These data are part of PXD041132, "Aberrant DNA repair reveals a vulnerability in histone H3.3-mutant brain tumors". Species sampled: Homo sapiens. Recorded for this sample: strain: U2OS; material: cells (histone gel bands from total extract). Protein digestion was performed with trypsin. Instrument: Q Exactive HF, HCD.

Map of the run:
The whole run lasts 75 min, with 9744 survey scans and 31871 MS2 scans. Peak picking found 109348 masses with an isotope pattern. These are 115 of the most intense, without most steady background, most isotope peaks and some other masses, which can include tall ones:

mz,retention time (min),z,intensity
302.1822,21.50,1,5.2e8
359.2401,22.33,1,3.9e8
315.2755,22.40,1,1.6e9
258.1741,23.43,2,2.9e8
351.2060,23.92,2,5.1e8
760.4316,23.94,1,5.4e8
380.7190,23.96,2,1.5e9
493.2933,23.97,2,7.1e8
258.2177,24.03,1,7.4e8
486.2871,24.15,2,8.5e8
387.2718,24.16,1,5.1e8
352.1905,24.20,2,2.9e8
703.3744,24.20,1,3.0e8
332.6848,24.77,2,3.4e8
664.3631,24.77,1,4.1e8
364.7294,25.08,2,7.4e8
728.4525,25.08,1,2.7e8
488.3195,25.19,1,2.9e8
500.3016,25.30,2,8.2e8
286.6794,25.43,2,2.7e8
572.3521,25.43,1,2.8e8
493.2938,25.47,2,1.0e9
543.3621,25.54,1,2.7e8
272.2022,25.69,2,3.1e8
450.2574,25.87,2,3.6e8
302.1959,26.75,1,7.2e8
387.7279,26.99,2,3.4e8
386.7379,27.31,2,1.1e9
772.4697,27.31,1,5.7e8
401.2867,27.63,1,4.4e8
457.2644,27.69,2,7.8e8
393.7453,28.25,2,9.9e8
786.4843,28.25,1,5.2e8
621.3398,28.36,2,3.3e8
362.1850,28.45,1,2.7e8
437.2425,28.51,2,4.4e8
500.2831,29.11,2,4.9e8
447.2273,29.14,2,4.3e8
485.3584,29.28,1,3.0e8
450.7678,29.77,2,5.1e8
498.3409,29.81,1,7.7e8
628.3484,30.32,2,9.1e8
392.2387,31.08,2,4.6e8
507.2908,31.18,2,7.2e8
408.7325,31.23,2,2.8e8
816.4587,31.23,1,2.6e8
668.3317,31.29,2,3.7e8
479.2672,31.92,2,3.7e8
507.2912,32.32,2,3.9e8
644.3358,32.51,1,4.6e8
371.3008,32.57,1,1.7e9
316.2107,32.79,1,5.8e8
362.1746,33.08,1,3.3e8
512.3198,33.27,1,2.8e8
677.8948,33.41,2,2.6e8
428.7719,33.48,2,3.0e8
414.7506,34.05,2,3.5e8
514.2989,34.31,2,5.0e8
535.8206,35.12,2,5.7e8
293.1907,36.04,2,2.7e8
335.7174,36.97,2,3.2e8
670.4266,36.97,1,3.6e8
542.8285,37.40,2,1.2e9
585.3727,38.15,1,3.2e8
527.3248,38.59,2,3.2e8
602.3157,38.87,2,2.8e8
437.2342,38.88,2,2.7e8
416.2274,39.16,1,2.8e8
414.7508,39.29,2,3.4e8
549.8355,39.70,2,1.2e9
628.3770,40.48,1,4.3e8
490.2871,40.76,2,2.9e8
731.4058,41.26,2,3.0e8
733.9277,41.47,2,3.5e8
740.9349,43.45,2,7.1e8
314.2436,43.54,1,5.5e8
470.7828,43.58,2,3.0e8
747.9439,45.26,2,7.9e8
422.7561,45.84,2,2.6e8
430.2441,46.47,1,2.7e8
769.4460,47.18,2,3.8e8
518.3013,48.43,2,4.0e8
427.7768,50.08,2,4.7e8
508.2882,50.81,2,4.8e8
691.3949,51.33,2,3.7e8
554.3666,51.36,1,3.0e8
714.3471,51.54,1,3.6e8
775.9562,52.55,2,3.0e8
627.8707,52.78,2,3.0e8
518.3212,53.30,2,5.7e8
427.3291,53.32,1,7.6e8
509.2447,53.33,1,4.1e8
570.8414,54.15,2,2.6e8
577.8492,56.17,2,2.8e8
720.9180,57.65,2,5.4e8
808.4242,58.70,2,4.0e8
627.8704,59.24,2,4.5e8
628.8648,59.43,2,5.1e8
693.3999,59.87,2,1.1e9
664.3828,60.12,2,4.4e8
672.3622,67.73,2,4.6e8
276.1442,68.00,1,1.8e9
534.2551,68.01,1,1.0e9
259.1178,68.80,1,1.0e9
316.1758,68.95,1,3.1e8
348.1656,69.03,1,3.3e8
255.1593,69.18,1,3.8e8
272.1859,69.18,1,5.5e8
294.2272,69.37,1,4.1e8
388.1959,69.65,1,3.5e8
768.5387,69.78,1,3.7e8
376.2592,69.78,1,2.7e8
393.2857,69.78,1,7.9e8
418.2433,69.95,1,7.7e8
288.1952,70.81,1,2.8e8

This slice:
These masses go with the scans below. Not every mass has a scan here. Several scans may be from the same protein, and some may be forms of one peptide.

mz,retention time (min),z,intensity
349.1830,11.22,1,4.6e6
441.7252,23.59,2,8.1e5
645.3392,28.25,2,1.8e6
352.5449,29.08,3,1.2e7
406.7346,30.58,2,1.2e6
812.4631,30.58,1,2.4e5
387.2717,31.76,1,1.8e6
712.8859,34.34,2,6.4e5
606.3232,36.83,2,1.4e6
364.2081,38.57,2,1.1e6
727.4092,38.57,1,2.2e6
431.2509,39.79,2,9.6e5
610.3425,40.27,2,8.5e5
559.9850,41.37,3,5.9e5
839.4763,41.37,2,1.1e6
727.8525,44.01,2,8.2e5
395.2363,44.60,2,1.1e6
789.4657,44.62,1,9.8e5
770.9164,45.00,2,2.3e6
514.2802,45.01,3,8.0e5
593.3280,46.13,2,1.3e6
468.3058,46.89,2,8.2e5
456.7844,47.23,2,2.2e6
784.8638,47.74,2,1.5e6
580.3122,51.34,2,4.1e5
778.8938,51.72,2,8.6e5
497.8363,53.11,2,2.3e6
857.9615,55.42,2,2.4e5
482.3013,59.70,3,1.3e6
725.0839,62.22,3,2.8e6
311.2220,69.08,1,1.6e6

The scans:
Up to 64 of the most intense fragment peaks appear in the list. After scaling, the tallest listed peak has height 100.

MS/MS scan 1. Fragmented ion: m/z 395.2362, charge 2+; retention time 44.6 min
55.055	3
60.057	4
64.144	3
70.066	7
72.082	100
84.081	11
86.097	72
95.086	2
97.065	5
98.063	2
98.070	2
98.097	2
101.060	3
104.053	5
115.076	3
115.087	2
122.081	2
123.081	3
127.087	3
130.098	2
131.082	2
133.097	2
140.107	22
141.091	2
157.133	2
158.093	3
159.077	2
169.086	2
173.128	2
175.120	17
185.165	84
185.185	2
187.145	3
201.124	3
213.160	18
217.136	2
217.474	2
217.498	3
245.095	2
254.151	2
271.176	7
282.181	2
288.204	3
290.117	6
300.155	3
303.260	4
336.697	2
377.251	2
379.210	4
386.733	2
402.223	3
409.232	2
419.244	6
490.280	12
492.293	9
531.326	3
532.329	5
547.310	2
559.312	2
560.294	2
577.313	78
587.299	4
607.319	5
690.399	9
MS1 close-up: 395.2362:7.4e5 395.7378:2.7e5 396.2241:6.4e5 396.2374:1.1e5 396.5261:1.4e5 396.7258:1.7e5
Proposed peptide: VLSAMIR
Conf.: 0.99
Close rivals: -
Fragment ions: imm. V at 72.082; a2 at 185.165; y5 at 577.313; imm. L/I at 86.097; b2 at 213.160; y1 at 175.120; y4 at 490.280; y6 at 690.399; y2-NH3 at 271.176; internal SAM at 290.117; y3 at 419.244; imm. M at 104.053; y2 at 288.204; y1-NH3 at 158.093; internal LS at 201.124; y6-H2O++ at 336.697; b3-H2O at 282.181; internal LS-CO at 173.128; internal SA-CO at 131.082; internal SA at 159.077

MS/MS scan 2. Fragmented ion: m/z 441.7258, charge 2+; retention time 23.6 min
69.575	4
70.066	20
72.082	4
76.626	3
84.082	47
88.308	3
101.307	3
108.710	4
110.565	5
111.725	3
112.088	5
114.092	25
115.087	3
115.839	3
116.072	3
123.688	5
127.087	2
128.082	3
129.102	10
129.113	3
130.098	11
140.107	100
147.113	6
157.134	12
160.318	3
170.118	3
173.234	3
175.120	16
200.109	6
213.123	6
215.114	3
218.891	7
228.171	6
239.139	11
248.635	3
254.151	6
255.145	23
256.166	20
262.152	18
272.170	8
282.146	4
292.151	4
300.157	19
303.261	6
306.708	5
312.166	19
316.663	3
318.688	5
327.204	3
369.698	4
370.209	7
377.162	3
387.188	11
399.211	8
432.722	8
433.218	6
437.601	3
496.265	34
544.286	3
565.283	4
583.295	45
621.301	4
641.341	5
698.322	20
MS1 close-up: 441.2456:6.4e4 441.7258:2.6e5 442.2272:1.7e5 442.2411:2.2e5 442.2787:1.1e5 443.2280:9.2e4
Proposed peptide: K(+56.03)DSPHSR
Conf.: 0.75
Close rivals: (+56.03)-KDSPHSR (confidence 0.15)
The fragments leave the site open.
Fragment ions (best match): y5 at 583.295; y4 at 496.265; y6 at 698.322; imm. P at 70.066; b2 at 300.157; y2 at 262.152; y1 at 175.120; a1 at 157.134; b3 at 387.188; prec-H2O++ at 432.722; y3 at 399.211; prec-NH3++ at 433.218; imm. R-NH3 at 112.088; y5++ at 292.151; b2-H2O at 282.146; b5 at 621.301; y5-H2O at 565.283; y4++ at 248.635; imm. R at 129.113

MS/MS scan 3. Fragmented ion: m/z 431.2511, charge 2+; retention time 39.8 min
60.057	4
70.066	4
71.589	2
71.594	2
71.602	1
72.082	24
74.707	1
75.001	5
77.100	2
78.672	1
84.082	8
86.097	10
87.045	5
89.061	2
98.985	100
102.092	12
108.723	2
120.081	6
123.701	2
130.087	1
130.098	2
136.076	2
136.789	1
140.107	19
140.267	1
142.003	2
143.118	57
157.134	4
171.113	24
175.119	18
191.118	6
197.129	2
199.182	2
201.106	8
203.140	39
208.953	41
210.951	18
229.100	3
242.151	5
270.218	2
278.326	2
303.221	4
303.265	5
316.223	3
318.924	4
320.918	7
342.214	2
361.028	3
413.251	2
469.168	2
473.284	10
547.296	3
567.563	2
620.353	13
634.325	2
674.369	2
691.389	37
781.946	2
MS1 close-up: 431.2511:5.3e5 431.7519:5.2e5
Proposed peptide: AVAFNK(+56.03)R
Conf.: 0.90
Close rivals: -
Fragment ions: a2 at 143.118; y5 at 691.389; b2 at 171.113; imm. V at 72.082; y1 at 175.119; y4 at 620.353; y3 at 473.284; imm. F at 120.081; b3 at 242.151; y2-NH3 at 342.214; y5-NH3 at 674.369

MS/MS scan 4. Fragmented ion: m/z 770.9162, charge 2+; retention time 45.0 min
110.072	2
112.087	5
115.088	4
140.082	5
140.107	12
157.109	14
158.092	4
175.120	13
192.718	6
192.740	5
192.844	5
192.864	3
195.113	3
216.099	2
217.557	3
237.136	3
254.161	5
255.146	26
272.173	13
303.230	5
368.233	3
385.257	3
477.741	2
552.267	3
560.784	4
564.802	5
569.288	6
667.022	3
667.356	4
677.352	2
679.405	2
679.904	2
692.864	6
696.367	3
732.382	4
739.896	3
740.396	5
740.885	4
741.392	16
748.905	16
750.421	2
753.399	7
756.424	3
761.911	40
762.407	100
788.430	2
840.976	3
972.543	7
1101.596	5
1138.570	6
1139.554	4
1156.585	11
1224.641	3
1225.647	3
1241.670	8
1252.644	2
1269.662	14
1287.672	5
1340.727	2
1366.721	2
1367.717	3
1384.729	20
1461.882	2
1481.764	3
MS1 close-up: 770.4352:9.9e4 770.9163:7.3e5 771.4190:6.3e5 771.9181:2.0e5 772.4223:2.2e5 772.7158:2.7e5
Proposed peptide: RPWEK(+56.03)NSTTLPR
Conf.: 0.90
Close rivals: -
Fragment ions: prec-NH3++ at 762.407; prec-H2O++ at 761.911; y2-NH3 at 255.146; y11 at 1384.729; y1-H2O at 157.109; b10 at 1269.662; y1 at 175.120; y2 at 272.173; b9 at 1156.585; a10 at 1241.670; y8 at 972.543; b5 at 753.399; y11++ at 692.864; b4 at 569.288; b9-H2O at 1138.570; y9 at 1101.596; y10 at 1287.672; imm. R-NH3 at 112.087; b2 at 254.161; b9-NH3 at 1139.554; y1-NH3 at 158.092; y3 at 385.257; y11-NH3 at 1367.717; b4-NH3 at 552.267; b2-NH3 at 237.136; y3-NH3 at 368.233; y7 at 788.430; b11 at 1366.721; b7++ at 477.741; b10-NH3 at 1252.644

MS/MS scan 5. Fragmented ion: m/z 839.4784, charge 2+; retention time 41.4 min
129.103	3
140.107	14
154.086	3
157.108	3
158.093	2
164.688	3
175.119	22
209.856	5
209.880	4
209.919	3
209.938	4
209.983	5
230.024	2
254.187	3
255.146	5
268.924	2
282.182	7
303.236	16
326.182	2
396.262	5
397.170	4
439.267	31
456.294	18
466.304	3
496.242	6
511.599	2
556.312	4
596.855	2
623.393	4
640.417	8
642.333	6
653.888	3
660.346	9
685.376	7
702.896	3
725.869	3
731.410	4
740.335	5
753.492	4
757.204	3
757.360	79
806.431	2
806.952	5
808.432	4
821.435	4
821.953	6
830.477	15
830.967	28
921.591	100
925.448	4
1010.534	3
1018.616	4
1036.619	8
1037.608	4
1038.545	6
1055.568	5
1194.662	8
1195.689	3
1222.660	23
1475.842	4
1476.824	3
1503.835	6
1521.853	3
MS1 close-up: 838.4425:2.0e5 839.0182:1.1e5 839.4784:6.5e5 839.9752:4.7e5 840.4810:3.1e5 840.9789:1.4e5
Proposed peptide: LSGNNRDPALK(+56.03)PK(+56.03)R
Conf.: 0.90
Close rivals: -
Fragment ions: y7 at 921.591; b7 at 757.360; y3-NH3 at 439.267; prec-NH3++ at 830.967; b11 at 1222.660; y1 at 175.119; y3 at 456.294; prec-H2O++ at 830.477; a11 at 1194.662; y4 at 640.417; y8 at 1036.619; internal K(+56.03)P at 282.182; b6 at 642.333; b10 at 1038.545; b13 at 1503.835; b7-NH3 at 740.335; y8-H2O at 1018.616; a13 at 1475.842; b9 at 925.448; y4-NH3 at 623.393; y5 at 753.492; internal K(+56.03)PK(+56.03) at 466.304; y10++ at 653.888; internal K(+56.03)P-CO at 254.187; y1-H2O at 157.108; a10 at 1010.534; y1-NH3 at 158.093

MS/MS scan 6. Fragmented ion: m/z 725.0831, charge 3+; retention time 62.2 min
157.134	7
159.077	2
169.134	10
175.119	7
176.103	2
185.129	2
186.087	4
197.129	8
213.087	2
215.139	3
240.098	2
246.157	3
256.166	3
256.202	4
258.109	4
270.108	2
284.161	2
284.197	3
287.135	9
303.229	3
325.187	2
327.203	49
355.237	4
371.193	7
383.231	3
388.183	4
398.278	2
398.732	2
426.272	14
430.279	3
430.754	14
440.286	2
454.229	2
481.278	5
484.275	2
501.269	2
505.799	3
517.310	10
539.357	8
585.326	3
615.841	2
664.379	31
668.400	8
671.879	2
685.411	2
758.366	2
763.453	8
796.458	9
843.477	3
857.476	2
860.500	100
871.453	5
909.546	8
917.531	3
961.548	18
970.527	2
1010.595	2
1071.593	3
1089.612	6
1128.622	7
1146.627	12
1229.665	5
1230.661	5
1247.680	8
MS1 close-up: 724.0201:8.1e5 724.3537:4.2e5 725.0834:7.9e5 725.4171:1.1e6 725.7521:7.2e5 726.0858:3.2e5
Proposed peptide: ALLQELQRWAGPLPATHLR as its M+3 isotope
Conf.: 0.60
Close rivals: -
Fragment ions: b4 at 426.272; b7 at 796.458; b6 at 668.400; a2 at 157.134; y1 at 175.119; b2 at 185.129; a4 at 398.278

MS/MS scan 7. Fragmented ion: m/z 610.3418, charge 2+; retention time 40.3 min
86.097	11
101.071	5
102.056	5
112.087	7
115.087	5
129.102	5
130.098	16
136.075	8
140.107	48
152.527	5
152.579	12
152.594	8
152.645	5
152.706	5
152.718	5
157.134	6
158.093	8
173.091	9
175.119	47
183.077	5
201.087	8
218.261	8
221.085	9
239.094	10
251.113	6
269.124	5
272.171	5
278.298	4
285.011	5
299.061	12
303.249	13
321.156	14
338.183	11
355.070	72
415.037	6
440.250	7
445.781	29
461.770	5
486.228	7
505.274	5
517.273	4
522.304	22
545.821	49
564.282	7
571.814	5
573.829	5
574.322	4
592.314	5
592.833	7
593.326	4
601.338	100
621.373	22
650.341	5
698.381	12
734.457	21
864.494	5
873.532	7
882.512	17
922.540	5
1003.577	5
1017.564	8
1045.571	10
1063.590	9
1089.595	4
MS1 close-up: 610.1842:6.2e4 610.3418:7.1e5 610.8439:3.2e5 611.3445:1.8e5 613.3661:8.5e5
Proposed peptide: EAERLVK(+56.03)YR
Conf.: 0.90
Close rivals: -
Fragment ions: prec-H2O++ at 601.338; y8++ at 545.821; y1 at 175.119; y6++ at 445.781; y3 at 522.304; y4 at 621.373; y5 at 734.457; b7 at 882.512; y2-NH3 at 321.156; b6 at 698.381; imm. L/I at 86.097; y2 at 338.183; b8 at 1045.571; a2 at 173.091; y1-NH3 at 158.093; imm. Y at 136.075; b2 at 201.087; b4 at 486.228; imm. R-NH3 at 112.087; y6-NH3 at 873.532; y3-NH3 at 505.274; b7-H2O at 864.494; a1 at 102.056; b2-H2O at 183.077

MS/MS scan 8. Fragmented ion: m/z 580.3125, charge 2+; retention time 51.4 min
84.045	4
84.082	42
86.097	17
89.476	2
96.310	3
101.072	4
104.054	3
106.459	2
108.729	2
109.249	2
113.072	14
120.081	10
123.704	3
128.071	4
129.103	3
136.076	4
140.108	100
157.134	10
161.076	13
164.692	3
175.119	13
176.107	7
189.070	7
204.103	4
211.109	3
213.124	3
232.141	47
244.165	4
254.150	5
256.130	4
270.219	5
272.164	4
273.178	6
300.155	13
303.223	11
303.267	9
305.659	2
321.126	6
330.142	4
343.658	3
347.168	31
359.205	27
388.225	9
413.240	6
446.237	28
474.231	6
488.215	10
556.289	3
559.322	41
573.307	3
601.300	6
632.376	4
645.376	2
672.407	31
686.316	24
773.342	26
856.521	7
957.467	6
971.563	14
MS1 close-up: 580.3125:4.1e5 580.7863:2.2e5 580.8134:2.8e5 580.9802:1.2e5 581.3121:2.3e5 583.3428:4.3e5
Proposed peptide: GMDK(+56.03)LIVDGR
Conf.: 0.90
Close rivals: -
Fragment ions: y2 at 232.141; y5 at 559.322; y3 at 347.168; y6 at 672.407; y4 at 446.237; imm. L/I at 86.097; y8 at 971.563; y1 at 175.119; a2 at 161.076; b4 at 488.215; y7 at 856.521; b2 at 189.070; b5 at 601.300; internal DK(+56.03)L at 413.240; y3-NH3 at 330.142; a5 at 573.307; imm. M at 104.054

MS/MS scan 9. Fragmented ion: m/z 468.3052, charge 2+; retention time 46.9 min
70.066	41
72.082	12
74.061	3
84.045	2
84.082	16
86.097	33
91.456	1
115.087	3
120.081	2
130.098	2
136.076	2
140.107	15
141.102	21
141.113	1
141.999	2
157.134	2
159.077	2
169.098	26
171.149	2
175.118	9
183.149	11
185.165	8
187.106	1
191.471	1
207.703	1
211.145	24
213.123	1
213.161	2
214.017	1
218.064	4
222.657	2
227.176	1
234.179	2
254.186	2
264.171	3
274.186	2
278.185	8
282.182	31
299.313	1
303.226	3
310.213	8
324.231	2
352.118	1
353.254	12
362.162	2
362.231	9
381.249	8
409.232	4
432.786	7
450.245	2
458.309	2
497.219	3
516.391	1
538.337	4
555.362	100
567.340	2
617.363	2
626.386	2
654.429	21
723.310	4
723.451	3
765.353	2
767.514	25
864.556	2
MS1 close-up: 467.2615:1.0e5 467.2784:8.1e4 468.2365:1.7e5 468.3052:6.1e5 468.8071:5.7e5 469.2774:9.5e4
Proposed peptide: APLVPK(+56.03)VR
Conf.: 0.90
Close rivals: -
Fragment ions: y4 at 555.362; imm. P at 70.066; imm. L/I at 86.097; b3 at 282.182; b2 at 169.098; y6 at 767.514; internal PL at 211.145; a2 at 141.102; y5 at 654.429; a4 at 353.254; imm. V at 72.082; internal PL-CO at 183.149; y1 at 175.118; internal PLV at 310.213; internal LV-CO at 185.165; y4++ at 278.185; b4 at 381.249; y7++ at 432.786; y4-NH3 at 538.337; b3-H2O at 264.171; a3 at 254.186; internal LV at 213.161; y3 at 458.309; y7 at 864.556; y2 at 274.186

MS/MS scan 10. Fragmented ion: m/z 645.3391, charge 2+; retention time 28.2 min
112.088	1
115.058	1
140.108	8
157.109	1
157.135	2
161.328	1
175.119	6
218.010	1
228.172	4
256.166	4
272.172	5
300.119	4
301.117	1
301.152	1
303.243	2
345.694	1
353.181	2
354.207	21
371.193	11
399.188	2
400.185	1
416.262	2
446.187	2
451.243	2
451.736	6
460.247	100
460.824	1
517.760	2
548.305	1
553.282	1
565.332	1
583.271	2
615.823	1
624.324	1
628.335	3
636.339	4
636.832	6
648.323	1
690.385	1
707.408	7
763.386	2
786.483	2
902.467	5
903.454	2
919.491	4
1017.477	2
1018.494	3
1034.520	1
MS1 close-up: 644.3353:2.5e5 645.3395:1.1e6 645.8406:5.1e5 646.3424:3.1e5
Proposed peptide: K(+56.03)ADPDAAHRPR
Conf.: 0.60
Close rivals: (+56.03)-KADPDAAHRPR (confidence 0.25)
The fragments leave the site open.
Fragment ions (best match): y8++ at 460.247; y6++ at 354.207; b3 at 371.193; y6 at 707.408; y1 at 175.119; y8-NH3++ at 451.736; prec-NH3++ at 636.832; y2 at 272.172; y8-NH3 at 902.467; a2 at 228.172; y8 at 919.491; b2 at 256.166; prec-H2O++ at 636.339; y8-H2O++ at 451.243; y9++ at 517.760; b5 at 583.271; a1 at 157.135; b3-H2O at 353.181; y1-H2O at 157.109; y6-NH3 at 690.385; imm. R-NH3 at 112.088; y4 at 565.332; y6-NH3++ at 345.694; y4-NH3 at 548.305; y9 at 1034.520; y10++ at 553.282; internal PDAAHR at 648.323

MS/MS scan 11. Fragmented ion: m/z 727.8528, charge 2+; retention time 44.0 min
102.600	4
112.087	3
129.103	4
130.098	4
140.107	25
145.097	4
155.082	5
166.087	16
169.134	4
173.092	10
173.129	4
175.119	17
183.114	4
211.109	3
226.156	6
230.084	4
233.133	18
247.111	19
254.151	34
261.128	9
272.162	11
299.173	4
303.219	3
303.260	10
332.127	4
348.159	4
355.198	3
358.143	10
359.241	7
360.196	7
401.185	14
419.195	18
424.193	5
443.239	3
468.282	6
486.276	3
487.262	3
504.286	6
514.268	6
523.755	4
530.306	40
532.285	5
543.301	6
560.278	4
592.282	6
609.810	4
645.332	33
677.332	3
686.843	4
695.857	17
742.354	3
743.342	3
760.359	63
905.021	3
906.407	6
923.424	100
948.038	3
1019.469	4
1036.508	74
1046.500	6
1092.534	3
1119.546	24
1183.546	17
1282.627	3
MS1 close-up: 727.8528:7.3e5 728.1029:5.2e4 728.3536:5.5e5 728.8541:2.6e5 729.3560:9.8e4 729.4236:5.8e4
Proposed peptide: ATVM(+15.99)LYDDGNK(+56.03)R
Conf.: 0.90
Close rivals: -
Fragment ions: y7 at 923.424; y8 at 1036.508; y6 at 760.359; y4 at 530.306; b3-H2O at 254.151; y5 at 645.332; y9-CH4SO at 1119.546; internal VM(+15.99) at 247.111; b4 at 419.195; internal M(+15.99)L-CO at 233.133; prec-CH4SO++ at 695.857; y9 at 1183.546; y1 at 175.119; b4-H2O at 401.185; b3 at 272.162; b2 at 173.092; internal M(+15.99)L at 261.128; y2 at 359.241; internal VM(+15.99)L at 360.196; a5 at 504.286; b5-CH4SO at 468.282; b5-H2O at 514.268; internal M(+15.99)LY at 424.193; b5 at 532.285; b2-H2O at 155.082; internal TVM(+15.99) at 348.159; internal NK(+56.03) at 299.173; a2 at 145.097; b4-CH4SO at 355.198; b6-H2O at 677.332; y6-H2O at 742.354; imm. R-NH3 at 112.087

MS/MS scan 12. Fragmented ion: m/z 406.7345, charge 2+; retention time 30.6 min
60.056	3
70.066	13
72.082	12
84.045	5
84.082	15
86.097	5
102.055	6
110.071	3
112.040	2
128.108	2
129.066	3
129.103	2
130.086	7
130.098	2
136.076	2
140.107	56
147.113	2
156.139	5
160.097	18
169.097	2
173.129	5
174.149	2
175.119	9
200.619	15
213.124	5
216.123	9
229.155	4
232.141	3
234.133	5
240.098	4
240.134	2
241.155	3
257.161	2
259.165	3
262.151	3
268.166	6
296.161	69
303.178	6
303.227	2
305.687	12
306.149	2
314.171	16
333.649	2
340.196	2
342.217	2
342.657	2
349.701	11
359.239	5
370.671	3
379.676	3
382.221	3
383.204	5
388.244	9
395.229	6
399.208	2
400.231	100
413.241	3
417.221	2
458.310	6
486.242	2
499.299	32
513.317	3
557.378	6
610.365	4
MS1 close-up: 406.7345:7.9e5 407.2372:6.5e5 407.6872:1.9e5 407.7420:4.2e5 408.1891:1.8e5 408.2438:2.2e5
Proposed peptide: EK(+56.03)VPAGR
Conf.: 0.90
Close rivals: -
Fragment ions: y4 at 400.231; b2-H2O at 296.161; y5 at 499.299; b2 at 314.171; y4++ at 200.619; imm. P at 70.066; imm. V at 72.082; y1 at 175.119; b3-H2O at 395.229; a1 at 102.055; y3 at 303.178; internal VPA at 268.166; y4-NH3 at 383.204; imm. E-H2O at 84.045; y2 at 232.141; b3 at 413.241; internal AG at 129.066; y4-H2O at 382.221; internal PA at 169.097; y6++ at 342.217

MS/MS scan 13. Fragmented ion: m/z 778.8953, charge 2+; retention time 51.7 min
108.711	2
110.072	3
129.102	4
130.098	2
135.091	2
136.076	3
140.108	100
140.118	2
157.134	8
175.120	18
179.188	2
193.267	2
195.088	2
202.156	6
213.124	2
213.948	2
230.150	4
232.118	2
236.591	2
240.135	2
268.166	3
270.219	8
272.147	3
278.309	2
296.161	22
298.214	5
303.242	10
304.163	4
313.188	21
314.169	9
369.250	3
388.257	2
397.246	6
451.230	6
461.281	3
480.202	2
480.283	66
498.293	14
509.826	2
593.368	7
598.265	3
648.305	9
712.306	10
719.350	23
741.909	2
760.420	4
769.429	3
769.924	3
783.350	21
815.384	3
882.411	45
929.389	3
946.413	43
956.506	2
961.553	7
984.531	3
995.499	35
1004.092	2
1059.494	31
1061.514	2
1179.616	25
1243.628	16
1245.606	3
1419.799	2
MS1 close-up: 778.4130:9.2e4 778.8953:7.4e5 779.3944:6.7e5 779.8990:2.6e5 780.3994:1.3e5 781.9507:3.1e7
Proposed peptide: EK(+56.03)K(+56.03)LYANM(+15.99)FER
Conf.: 0.90
Close rivals: -
Fragment ions: b3-H2O at 480.283; y7-CH4SO at 882.411; y7 at 946.413; y8-CH4SO at 995.499; y8 at 1059.494; y9-CH4SO at 1179.616; y6-CH4SO at 719.350; b2-H2O at 296.161; y6 at 783.350; y1 at 175.120; y9 at 1243.628; b3 at 498.293; y5 at 712.306; b2 at 314.169; internal K(+56.03)L-CO at 270.219; b4-H2O at 593.368; y3 at 451.230; internal K(+56.03)L at 298.214; y2 at 304.163; internal K(+56.03)K(+56.03) at 369.250; imm. Y at 136.076; y7-NH3 at 929.389; y4 at 598.265

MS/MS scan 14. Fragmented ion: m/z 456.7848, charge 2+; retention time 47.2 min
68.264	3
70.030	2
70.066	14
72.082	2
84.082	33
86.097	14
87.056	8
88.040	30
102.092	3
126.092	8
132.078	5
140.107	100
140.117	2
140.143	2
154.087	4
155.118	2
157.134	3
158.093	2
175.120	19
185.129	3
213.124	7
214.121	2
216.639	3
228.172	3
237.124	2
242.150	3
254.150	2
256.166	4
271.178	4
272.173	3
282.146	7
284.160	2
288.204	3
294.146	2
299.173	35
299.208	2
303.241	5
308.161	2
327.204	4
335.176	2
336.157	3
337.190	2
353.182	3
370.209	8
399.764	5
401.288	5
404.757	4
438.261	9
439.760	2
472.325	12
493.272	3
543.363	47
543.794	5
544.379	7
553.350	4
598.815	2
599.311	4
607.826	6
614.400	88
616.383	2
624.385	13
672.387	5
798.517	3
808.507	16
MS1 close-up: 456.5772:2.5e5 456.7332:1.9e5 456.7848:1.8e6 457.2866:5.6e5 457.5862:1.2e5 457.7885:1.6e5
Proposed peptide: NK(+56.03)AAALLR
Conf.: 0.90
Close rivals: -
Fragment ions: y6 at 614.400; y5 at 543.363; b2 at 299.173; y1 at 175.120; imm. L/I at 86.097; y4 at 472.325; b3 at 370.209; a1 at 87.056; b2-NH3 at 282.146; y3 at 401.288; y7++ at 399.764; a2 at 271.178; internal K(+56.03)A at 256.166; internal K(+56.03)AA at 327.204; y2 at 288.204; internal K(+56.03)A-CO at 228.172; b3-NH3 at 353.182; internal AL-CO at 157.134; y7 at 798.517; internal AL at 185.129; internal AAA at 214.121; y1-NH3 at 158.093

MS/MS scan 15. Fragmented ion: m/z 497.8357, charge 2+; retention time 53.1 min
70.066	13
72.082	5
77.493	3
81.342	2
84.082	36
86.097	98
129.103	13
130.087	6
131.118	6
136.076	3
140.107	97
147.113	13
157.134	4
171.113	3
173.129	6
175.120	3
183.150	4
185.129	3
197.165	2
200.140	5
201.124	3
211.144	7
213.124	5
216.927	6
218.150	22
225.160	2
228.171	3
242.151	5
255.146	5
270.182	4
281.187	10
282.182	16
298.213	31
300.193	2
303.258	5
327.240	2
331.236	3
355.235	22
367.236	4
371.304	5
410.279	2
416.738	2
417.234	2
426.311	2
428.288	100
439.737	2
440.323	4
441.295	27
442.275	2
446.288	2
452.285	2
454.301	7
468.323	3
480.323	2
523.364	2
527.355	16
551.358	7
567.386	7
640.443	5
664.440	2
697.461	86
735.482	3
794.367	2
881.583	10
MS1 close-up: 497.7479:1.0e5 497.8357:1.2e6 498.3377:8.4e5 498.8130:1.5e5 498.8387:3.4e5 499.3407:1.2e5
Proposed peptide: LK(+56.03)GIVPLAK
Conf.: 0.90
Close rivals: -
Fragment ions: y4 at 428.288; imm. L/I at 86.097; y7 at 697.461; imm. K-NH3 at 84.082; b2 at 298.213; y8++ at 441.295; b3 at 355.235; y2 at 218.150; y5 at 527.355; internal PLA at 282.182; y1-H2O at 129.103; imm. P at 70.066; y1 at 147.113; y8 at 881.583; b2-NH3 at 281.187; b5 at 567.386; internal K(+56.03)GIV at 454.301; internal PL at 211.144; y1-NH3 at 130.087; internal K(+56.03)G at 242.151; y6 at 640.443; y2-H2O at 200.140; imm. V at 72.082; internal PL-CO at 183.150; internal GIVP at 367.236; a4 at 440.323; internal GIV at 270.182; internal LA-CO at 157.134; y3 at 331.236; b4 at 468.323; internal LA at 185.129; y2-NH3 at 201.124; internal GI at 171.113; y4-H2O at 410.279; b6 at 664.440; a3 at 327.240

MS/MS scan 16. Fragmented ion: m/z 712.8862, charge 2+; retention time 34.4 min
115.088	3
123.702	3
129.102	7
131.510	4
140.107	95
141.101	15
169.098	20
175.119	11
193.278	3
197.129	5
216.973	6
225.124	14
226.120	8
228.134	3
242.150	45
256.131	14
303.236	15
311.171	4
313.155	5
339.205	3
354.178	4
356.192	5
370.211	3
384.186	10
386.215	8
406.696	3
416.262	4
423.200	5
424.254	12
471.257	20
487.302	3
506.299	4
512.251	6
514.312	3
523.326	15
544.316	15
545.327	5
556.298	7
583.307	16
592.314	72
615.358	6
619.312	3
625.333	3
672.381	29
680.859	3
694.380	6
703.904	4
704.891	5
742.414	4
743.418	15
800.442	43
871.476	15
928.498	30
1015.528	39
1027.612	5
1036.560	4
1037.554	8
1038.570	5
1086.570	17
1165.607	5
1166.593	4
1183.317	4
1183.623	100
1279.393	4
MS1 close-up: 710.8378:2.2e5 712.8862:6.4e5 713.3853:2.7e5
Proposed peptide: GK(+56.03)PASGAGAGAGAGK(+56.03)R
Conf.: 0.90
Close rivals: -
Fragment ions: y14 at 1183.623; y14++ at 592.314; b2 at 242.150; y9 at 800.442; y12 at 1015.528; y11 at 928.498; y7 at 672.381; internal PA at 169.098; y13 at 1086.570; y14-H2O++ at 583.307; y8 at 743.418; internal PA-CO at 141.101; y10 at 871.476; y5 at 544.316; b2-NH3 at 225.124; internal PAS at 256.131; y1 at 175.119; internal PASGA at 384.186; y6 at 615.358; y14-H2O at 1165.607; y14-NH3 at 1166.593; y3 at 416.262; b7 at 625.333; internal GAGK(+56.03) at 370.211; y4 at 487.302; b3 at 339.205

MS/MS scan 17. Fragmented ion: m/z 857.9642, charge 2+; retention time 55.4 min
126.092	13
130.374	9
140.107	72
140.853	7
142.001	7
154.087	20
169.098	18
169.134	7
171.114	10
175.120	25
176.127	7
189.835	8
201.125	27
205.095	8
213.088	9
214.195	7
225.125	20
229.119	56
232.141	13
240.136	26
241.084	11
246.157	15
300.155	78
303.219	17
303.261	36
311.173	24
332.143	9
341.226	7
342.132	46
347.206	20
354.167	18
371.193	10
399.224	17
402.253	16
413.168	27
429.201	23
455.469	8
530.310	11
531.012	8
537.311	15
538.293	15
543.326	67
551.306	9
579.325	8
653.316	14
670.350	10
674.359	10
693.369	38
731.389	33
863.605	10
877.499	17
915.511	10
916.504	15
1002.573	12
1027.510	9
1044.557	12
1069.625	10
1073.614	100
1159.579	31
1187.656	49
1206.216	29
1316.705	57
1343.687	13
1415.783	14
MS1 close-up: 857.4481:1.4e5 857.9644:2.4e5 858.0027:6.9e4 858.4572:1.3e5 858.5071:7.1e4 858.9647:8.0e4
Proposed peptide: DLAVENPVK(+56.03)YQGLGR
Conf.: 0.90
Close rivals: -
Fragment ions: y9 at 1073.614; b3 at 300.155; y11 at 1316.705; b2 at 229.119; y10 at 1187.656; y6 at 693.369; a2 at 201.125; y1 at 175.120; internal NPV at 311.173; y7 at 877.499; b4 at 399.224; y4 at 402.253; y9++ at 537.311; y12 at 1415.783; y2 at 232.141; y5 at 530.310

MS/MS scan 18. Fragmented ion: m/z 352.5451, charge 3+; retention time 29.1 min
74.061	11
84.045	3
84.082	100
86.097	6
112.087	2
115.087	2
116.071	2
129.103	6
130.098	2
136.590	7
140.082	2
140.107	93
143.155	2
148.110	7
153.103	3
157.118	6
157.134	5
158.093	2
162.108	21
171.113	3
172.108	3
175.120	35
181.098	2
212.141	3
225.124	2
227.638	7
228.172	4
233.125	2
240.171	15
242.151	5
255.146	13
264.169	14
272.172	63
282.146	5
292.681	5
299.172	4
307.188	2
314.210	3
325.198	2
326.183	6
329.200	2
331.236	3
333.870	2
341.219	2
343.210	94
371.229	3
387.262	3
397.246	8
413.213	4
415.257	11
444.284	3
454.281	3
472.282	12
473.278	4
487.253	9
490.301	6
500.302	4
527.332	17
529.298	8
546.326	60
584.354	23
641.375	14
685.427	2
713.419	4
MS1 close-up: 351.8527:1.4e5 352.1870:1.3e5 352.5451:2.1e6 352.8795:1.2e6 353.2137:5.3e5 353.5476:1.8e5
Proposed peptide: KK(+56.03)DTLAPAR
Conf.: 0.50
Close rivals: KK(+56.03)DTLAAPR (confidence 0.15); K(+56.03)KDTLAPAR (confidence 0.10)
Fragment ions (best match): imm. K-NH3 at 84.082; y3 at 343.210; y1 at 175.120; y5 at 527.332; y5++ at 264.169; imm. T at 74.061; b4 at 529.298; b2-H2O++ at 148.110; imm. L/I at 86.097; b2++ at 157.118; y3-NH3 at 326.183; b6 at 713.419; y3++ at 172.108; y3-H2O at 325.198; y1-NH3 at 158.093; imm. R-NH3 at 112.087; a6 at 685.427

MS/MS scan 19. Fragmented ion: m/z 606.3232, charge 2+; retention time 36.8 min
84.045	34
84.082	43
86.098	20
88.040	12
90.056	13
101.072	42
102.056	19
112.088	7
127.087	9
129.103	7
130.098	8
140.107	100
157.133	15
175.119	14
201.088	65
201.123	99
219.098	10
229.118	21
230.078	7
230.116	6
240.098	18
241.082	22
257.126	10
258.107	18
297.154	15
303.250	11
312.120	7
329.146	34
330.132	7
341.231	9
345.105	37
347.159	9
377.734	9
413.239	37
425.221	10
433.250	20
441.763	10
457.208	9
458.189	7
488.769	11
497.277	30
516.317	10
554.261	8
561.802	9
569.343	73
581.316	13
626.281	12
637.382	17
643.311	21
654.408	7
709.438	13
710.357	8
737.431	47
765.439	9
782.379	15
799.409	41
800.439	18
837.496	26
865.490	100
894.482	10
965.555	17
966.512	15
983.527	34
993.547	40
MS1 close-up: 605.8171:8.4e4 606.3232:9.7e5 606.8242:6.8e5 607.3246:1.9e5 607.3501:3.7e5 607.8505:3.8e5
Proposed peptide: DLK(+56.03)RPAQQEA
Conf.: 0.90
Close rivals: -
Fragment ions: b7 at 865.490; a2 at 201.123; b4 at 569.343; y2-H2O at 201.088; b6 at 737.431; imm. Q at 101.072; y7 at 799.409; b8 at 993.547; b3 at 413.239; y8 at 983.527; imm. E-H2O at 84.045; y3-H2O at 329.146; b8++ at 497.277; a7 at 837.496; y6 at 643.311; b2 at 229.118; imm. L/I at 86.098; b7++ at 433.250; imm. E at 102.056; internal QE-H2O at 240.098; internal QE at 258.107; a8 at 965.555; internal PAQ at 297.154; y8-NH3 at 966.512; y7-NH3 at 782.379; a6 at 709.438; y1 at 90.056; a1 at 88.040; y6-NH3 at 626.281; b8-NH3++ at 488.769; internal QQ at 257.126; y2 at 219.098; b9++ at 561.802; y3 at 347.159; internal K(+56.03)R at 341.231; y4-H2O at 457.208; internal PAQQE at 554.261; imm. R-NH3 at 112.088; y4-NH3 at 458.189; y3-NH3 at 330.132; internal QE-CO at 230.116

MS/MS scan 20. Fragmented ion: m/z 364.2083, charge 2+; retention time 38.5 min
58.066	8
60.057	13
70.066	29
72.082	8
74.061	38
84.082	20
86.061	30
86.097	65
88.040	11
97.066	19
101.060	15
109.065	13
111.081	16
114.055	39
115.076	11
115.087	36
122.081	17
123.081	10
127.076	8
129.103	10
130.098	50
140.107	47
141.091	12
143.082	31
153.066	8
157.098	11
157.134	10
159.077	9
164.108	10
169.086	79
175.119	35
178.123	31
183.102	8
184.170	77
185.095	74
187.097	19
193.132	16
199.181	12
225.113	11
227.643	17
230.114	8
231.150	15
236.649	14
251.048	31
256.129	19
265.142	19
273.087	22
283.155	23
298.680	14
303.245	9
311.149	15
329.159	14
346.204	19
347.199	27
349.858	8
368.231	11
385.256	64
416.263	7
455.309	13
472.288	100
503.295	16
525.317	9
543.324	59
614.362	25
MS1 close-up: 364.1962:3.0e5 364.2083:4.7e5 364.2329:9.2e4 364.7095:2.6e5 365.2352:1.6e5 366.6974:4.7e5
Proposed peptide: (+42.01)-AAASPLR
Conf.: 0.95
Close rivals: -
Fragment ions: y4 at 472.288; b2 at 185.095; imm. L/I at 86.097; y3 at 385.256; y5 at 543.324; b1 at 114.055; y1 at 175.119; a1 at 86.061; imm. P at 70.066; y6 at 614.362; b3 at 256.129; y4-H2O++ at 227.643; y6-H2O++ at 298.680; y4++ at 236.649; a2 at 157.098; y3-NH3 at 368.231; y5-H2O at 525.317; internal AAS at 230.114

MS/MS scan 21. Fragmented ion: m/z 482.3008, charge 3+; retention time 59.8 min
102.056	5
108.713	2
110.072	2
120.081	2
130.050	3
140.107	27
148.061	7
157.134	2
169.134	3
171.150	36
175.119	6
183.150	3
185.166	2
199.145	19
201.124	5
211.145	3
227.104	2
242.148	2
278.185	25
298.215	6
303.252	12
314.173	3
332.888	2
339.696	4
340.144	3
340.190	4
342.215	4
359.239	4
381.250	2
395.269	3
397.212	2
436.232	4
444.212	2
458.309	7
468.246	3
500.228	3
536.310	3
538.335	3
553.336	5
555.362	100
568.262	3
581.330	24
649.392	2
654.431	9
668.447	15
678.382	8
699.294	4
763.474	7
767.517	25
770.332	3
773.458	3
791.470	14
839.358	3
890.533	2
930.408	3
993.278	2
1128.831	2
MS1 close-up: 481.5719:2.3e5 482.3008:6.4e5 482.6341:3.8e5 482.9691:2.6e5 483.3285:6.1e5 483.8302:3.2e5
Proposed peptide: K(+56.03)GPELPLVPVK(+56.03)R
Conf.: 0.45
Close rivals: (+56.03)-KGPELPLVPVK(+56.03)R (confidence 0.35)
The fragments leave the site open.
Fragment ions (best match): y4 at 555.362; y4++ at 278.185; y6 at 767.517; b5 at 581.330; b7 at 791.470; y5 at 654.431; b6 at 678.382; y3 at 458.309; a7 at 763.474; y1 at 175.119; a5 at 553.336; imm. E at 102.056; y2-NH3 at 342.215; b6++ at 339.696; internal PEL at 340.190; y2 at 359.239; b4 at 468.246; y4-NH3 at 538.335; internal LP-CO at 183.150; b7-H2O at 773.458; internal LP at 211.145; internal PVK(+56.03) at 381.250; b8 at 890.533; b2 at 242.148; internal GPEL at 397.212; internal PELPLV at 649.392; a1 at 157.134; internal PE at 227.104

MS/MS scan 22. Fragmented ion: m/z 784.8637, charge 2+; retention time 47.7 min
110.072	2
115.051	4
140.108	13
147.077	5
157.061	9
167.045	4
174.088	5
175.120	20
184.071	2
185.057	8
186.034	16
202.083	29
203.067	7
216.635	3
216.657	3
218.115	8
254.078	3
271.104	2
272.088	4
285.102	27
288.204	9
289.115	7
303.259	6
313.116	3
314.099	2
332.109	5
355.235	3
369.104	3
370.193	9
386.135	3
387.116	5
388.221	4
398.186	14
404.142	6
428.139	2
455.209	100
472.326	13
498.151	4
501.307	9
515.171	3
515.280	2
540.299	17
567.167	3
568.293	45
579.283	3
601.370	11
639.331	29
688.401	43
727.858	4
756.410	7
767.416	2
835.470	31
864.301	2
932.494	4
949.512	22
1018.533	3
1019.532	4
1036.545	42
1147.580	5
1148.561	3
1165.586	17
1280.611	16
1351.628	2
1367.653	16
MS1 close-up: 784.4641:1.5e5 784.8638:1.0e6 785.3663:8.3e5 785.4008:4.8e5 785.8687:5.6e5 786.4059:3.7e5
Proposed peptide: SNSDESNFSEK(+56.03)LR
Conf.: 0.90
Close rivals: -
Fragment ions: y5 at 688.401; y8 at 1036.545; y6 at 835.470; b2 at 202.083; y7 at 949.512; y1 at 175.120; y9 at 1165.586; y11 at 1367.653; y10 at 1280.611; y3 at 472.326; y4 at 601.370; y2 at 288.204; b2-NH3 at 185.057; internal SD at 203.067; b3 at 289.115; b4 at 404.142; y9-H2O at 1147.580; b4-NH3 at 387.116; internal SDE at 332.109; a2 at 174.088; b3-NH3 at 272.088; y7-NH3 at 932.494; y9-NH3 at 1148.561; b5-H2O at 515.171; b4-H2O at 386.135; y8-H2O at 1018.533; b3-H2O at 271.104; b2-H2O at 184.071; internal SDE-H2O at 314.099; b8-NH3 at 864.301

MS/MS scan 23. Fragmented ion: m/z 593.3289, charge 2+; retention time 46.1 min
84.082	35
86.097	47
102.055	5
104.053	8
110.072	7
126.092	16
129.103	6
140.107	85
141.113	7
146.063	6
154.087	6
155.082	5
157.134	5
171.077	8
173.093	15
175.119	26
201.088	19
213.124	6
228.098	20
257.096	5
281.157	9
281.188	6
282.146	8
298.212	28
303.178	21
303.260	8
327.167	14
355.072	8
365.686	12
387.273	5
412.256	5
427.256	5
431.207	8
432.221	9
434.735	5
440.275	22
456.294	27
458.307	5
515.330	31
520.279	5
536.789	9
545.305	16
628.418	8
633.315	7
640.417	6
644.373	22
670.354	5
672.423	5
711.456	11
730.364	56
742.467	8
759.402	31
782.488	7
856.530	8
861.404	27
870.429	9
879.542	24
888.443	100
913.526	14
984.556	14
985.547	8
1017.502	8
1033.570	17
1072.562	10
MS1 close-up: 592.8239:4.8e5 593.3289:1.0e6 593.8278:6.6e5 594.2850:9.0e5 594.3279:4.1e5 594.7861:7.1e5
Proposed peptide: LK(+56.03)EDVLEQR
Conf.: 0.90
Close rivals: -
Fragment ions: y7 at 888.443; imm. L/I at 86.097; y6 at 759.402; b2 at 298.212; y1 at 175.119; y5 at 644.373; y2 at 303.178; y4 at 545.305; y8 at 1072.562; y3 at 432.221; y8++ at 536.789; y7-H2O at 870.429; b2-NH3 at 281.188; imm. E at 102.055; b3 at 427.256

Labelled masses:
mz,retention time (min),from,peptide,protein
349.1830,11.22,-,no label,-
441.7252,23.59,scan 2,K(+56.03)DSPHSR (site uncertain),PPHLN1
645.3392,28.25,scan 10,K(+56.03)ADPDAAHRPR (site uncertain),ALKBH5
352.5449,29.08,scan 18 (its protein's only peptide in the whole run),KK(+56.03)DTLAPAR (uncertain),"KIAA0753, if the peptide is right (rests on one peptide)"
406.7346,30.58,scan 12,EK(+56.03)VPAGR,EIF2B4
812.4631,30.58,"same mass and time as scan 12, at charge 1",EK(+56.03)VPAGR,EIF2B4
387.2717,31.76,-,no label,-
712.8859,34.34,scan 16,GK(+56.03)PASGAGAGAGAGK(+56.03)R,RRP9
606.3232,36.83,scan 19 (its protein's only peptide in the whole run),DLK(+56.03)RPAQQEA,CAB39 (rests on one peptide)
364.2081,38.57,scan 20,(+42.01)-AAASPLR,TTC38
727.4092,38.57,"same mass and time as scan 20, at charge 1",(+42.01)-AAASPLR,TTC38
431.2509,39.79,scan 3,AVAFNK(+56.03)R,DNPH1
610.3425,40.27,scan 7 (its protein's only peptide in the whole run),EAERLVK(+56.03)YR,NDUFB11 (rests on one peptide)
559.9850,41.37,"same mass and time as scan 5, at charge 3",LSGNNRDPALK(+56.03)PK(+56.03)R,ALKBH5
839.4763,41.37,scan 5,LSGNNRDPALK(+56.03)PK(+56.03)R,ALKBH5
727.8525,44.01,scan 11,ATVM(+15.99)LYDDGNK(+56.03)R,VASP
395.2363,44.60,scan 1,VLSAMIR,DNPH1
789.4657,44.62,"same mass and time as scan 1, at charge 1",VLSAMIR,DNPH1
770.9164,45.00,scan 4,RPWEK(+56.03)NSTTLPR,VASP
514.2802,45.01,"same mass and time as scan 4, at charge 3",RPWEK(+56.03)NSTTLPR,VASP
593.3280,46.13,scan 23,LK(+56.03)EDVLEQR,RRP9
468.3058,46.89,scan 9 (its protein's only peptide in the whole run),APLVPK(+56.03)VR,MRPL16 (rests on one peptide)
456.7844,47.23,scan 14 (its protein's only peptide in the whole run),NK(+56.03)AAALLR,UNG (rests on one peptide)
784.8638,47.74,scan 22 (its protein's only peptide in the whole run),SNSDESNFSEK(+56.03)LR,BCL10 (rests on one peptide)
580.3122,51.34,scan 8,GMDK(+56.03)LIVDGR,CCT7
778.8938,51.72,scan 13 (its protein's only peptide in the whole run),EK(+56.03)K(+56.03)LYANM(+15.99)FER,FKBP4 (rests on one peptide)
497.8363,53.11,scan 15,LK(+56.03)GIVPLAK,PDIA3
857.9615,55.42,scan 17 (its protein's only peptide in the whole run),DLAVENPVK(+56.03)YQGLGR,BCS1L (rests on one peptide)
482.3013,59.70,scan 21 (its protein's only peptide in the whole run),K(+56.03)GPELPLVPVK(+56.03)R (only a guess),"SNRNP40, if the peptide is right (rests on one peptide)"
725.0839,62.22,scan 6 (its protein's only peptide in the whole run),ALLQELQRWAGPLPATHLR as its M+3 isotope (uncertain),"MUTYH, if the peptide is right (rests on one peptide)"
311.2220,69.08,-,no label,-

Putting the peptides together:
- Scans 1 and 3: 2 peptides of 5-hydroxymethyl-dUMP N-hydrolase (DNPH1, O43598). These scans cover residues 108-114 and 126-132 of its 174 residues.
- Scans 4 and 11: 2 peptides of Vasodilator-stimulated phosphoprotein (VASP, P50552). These scans cover residues 11-22 and 308-319 of its 380 residues.
- Scans 5 and 10: 2 peptides of RNA demethylase ALKBH5 (ALKBH5, Q6P6C2). These scans cover residues 311-324 and 328-338 of its 394 residues.
- Scans 16 and 23: 2 peptides of U3 small nucleolar RNA-interacting protein 2 (RRP9, O43818). These scans cover residues 11-26 and 112-120 of its 475 residues.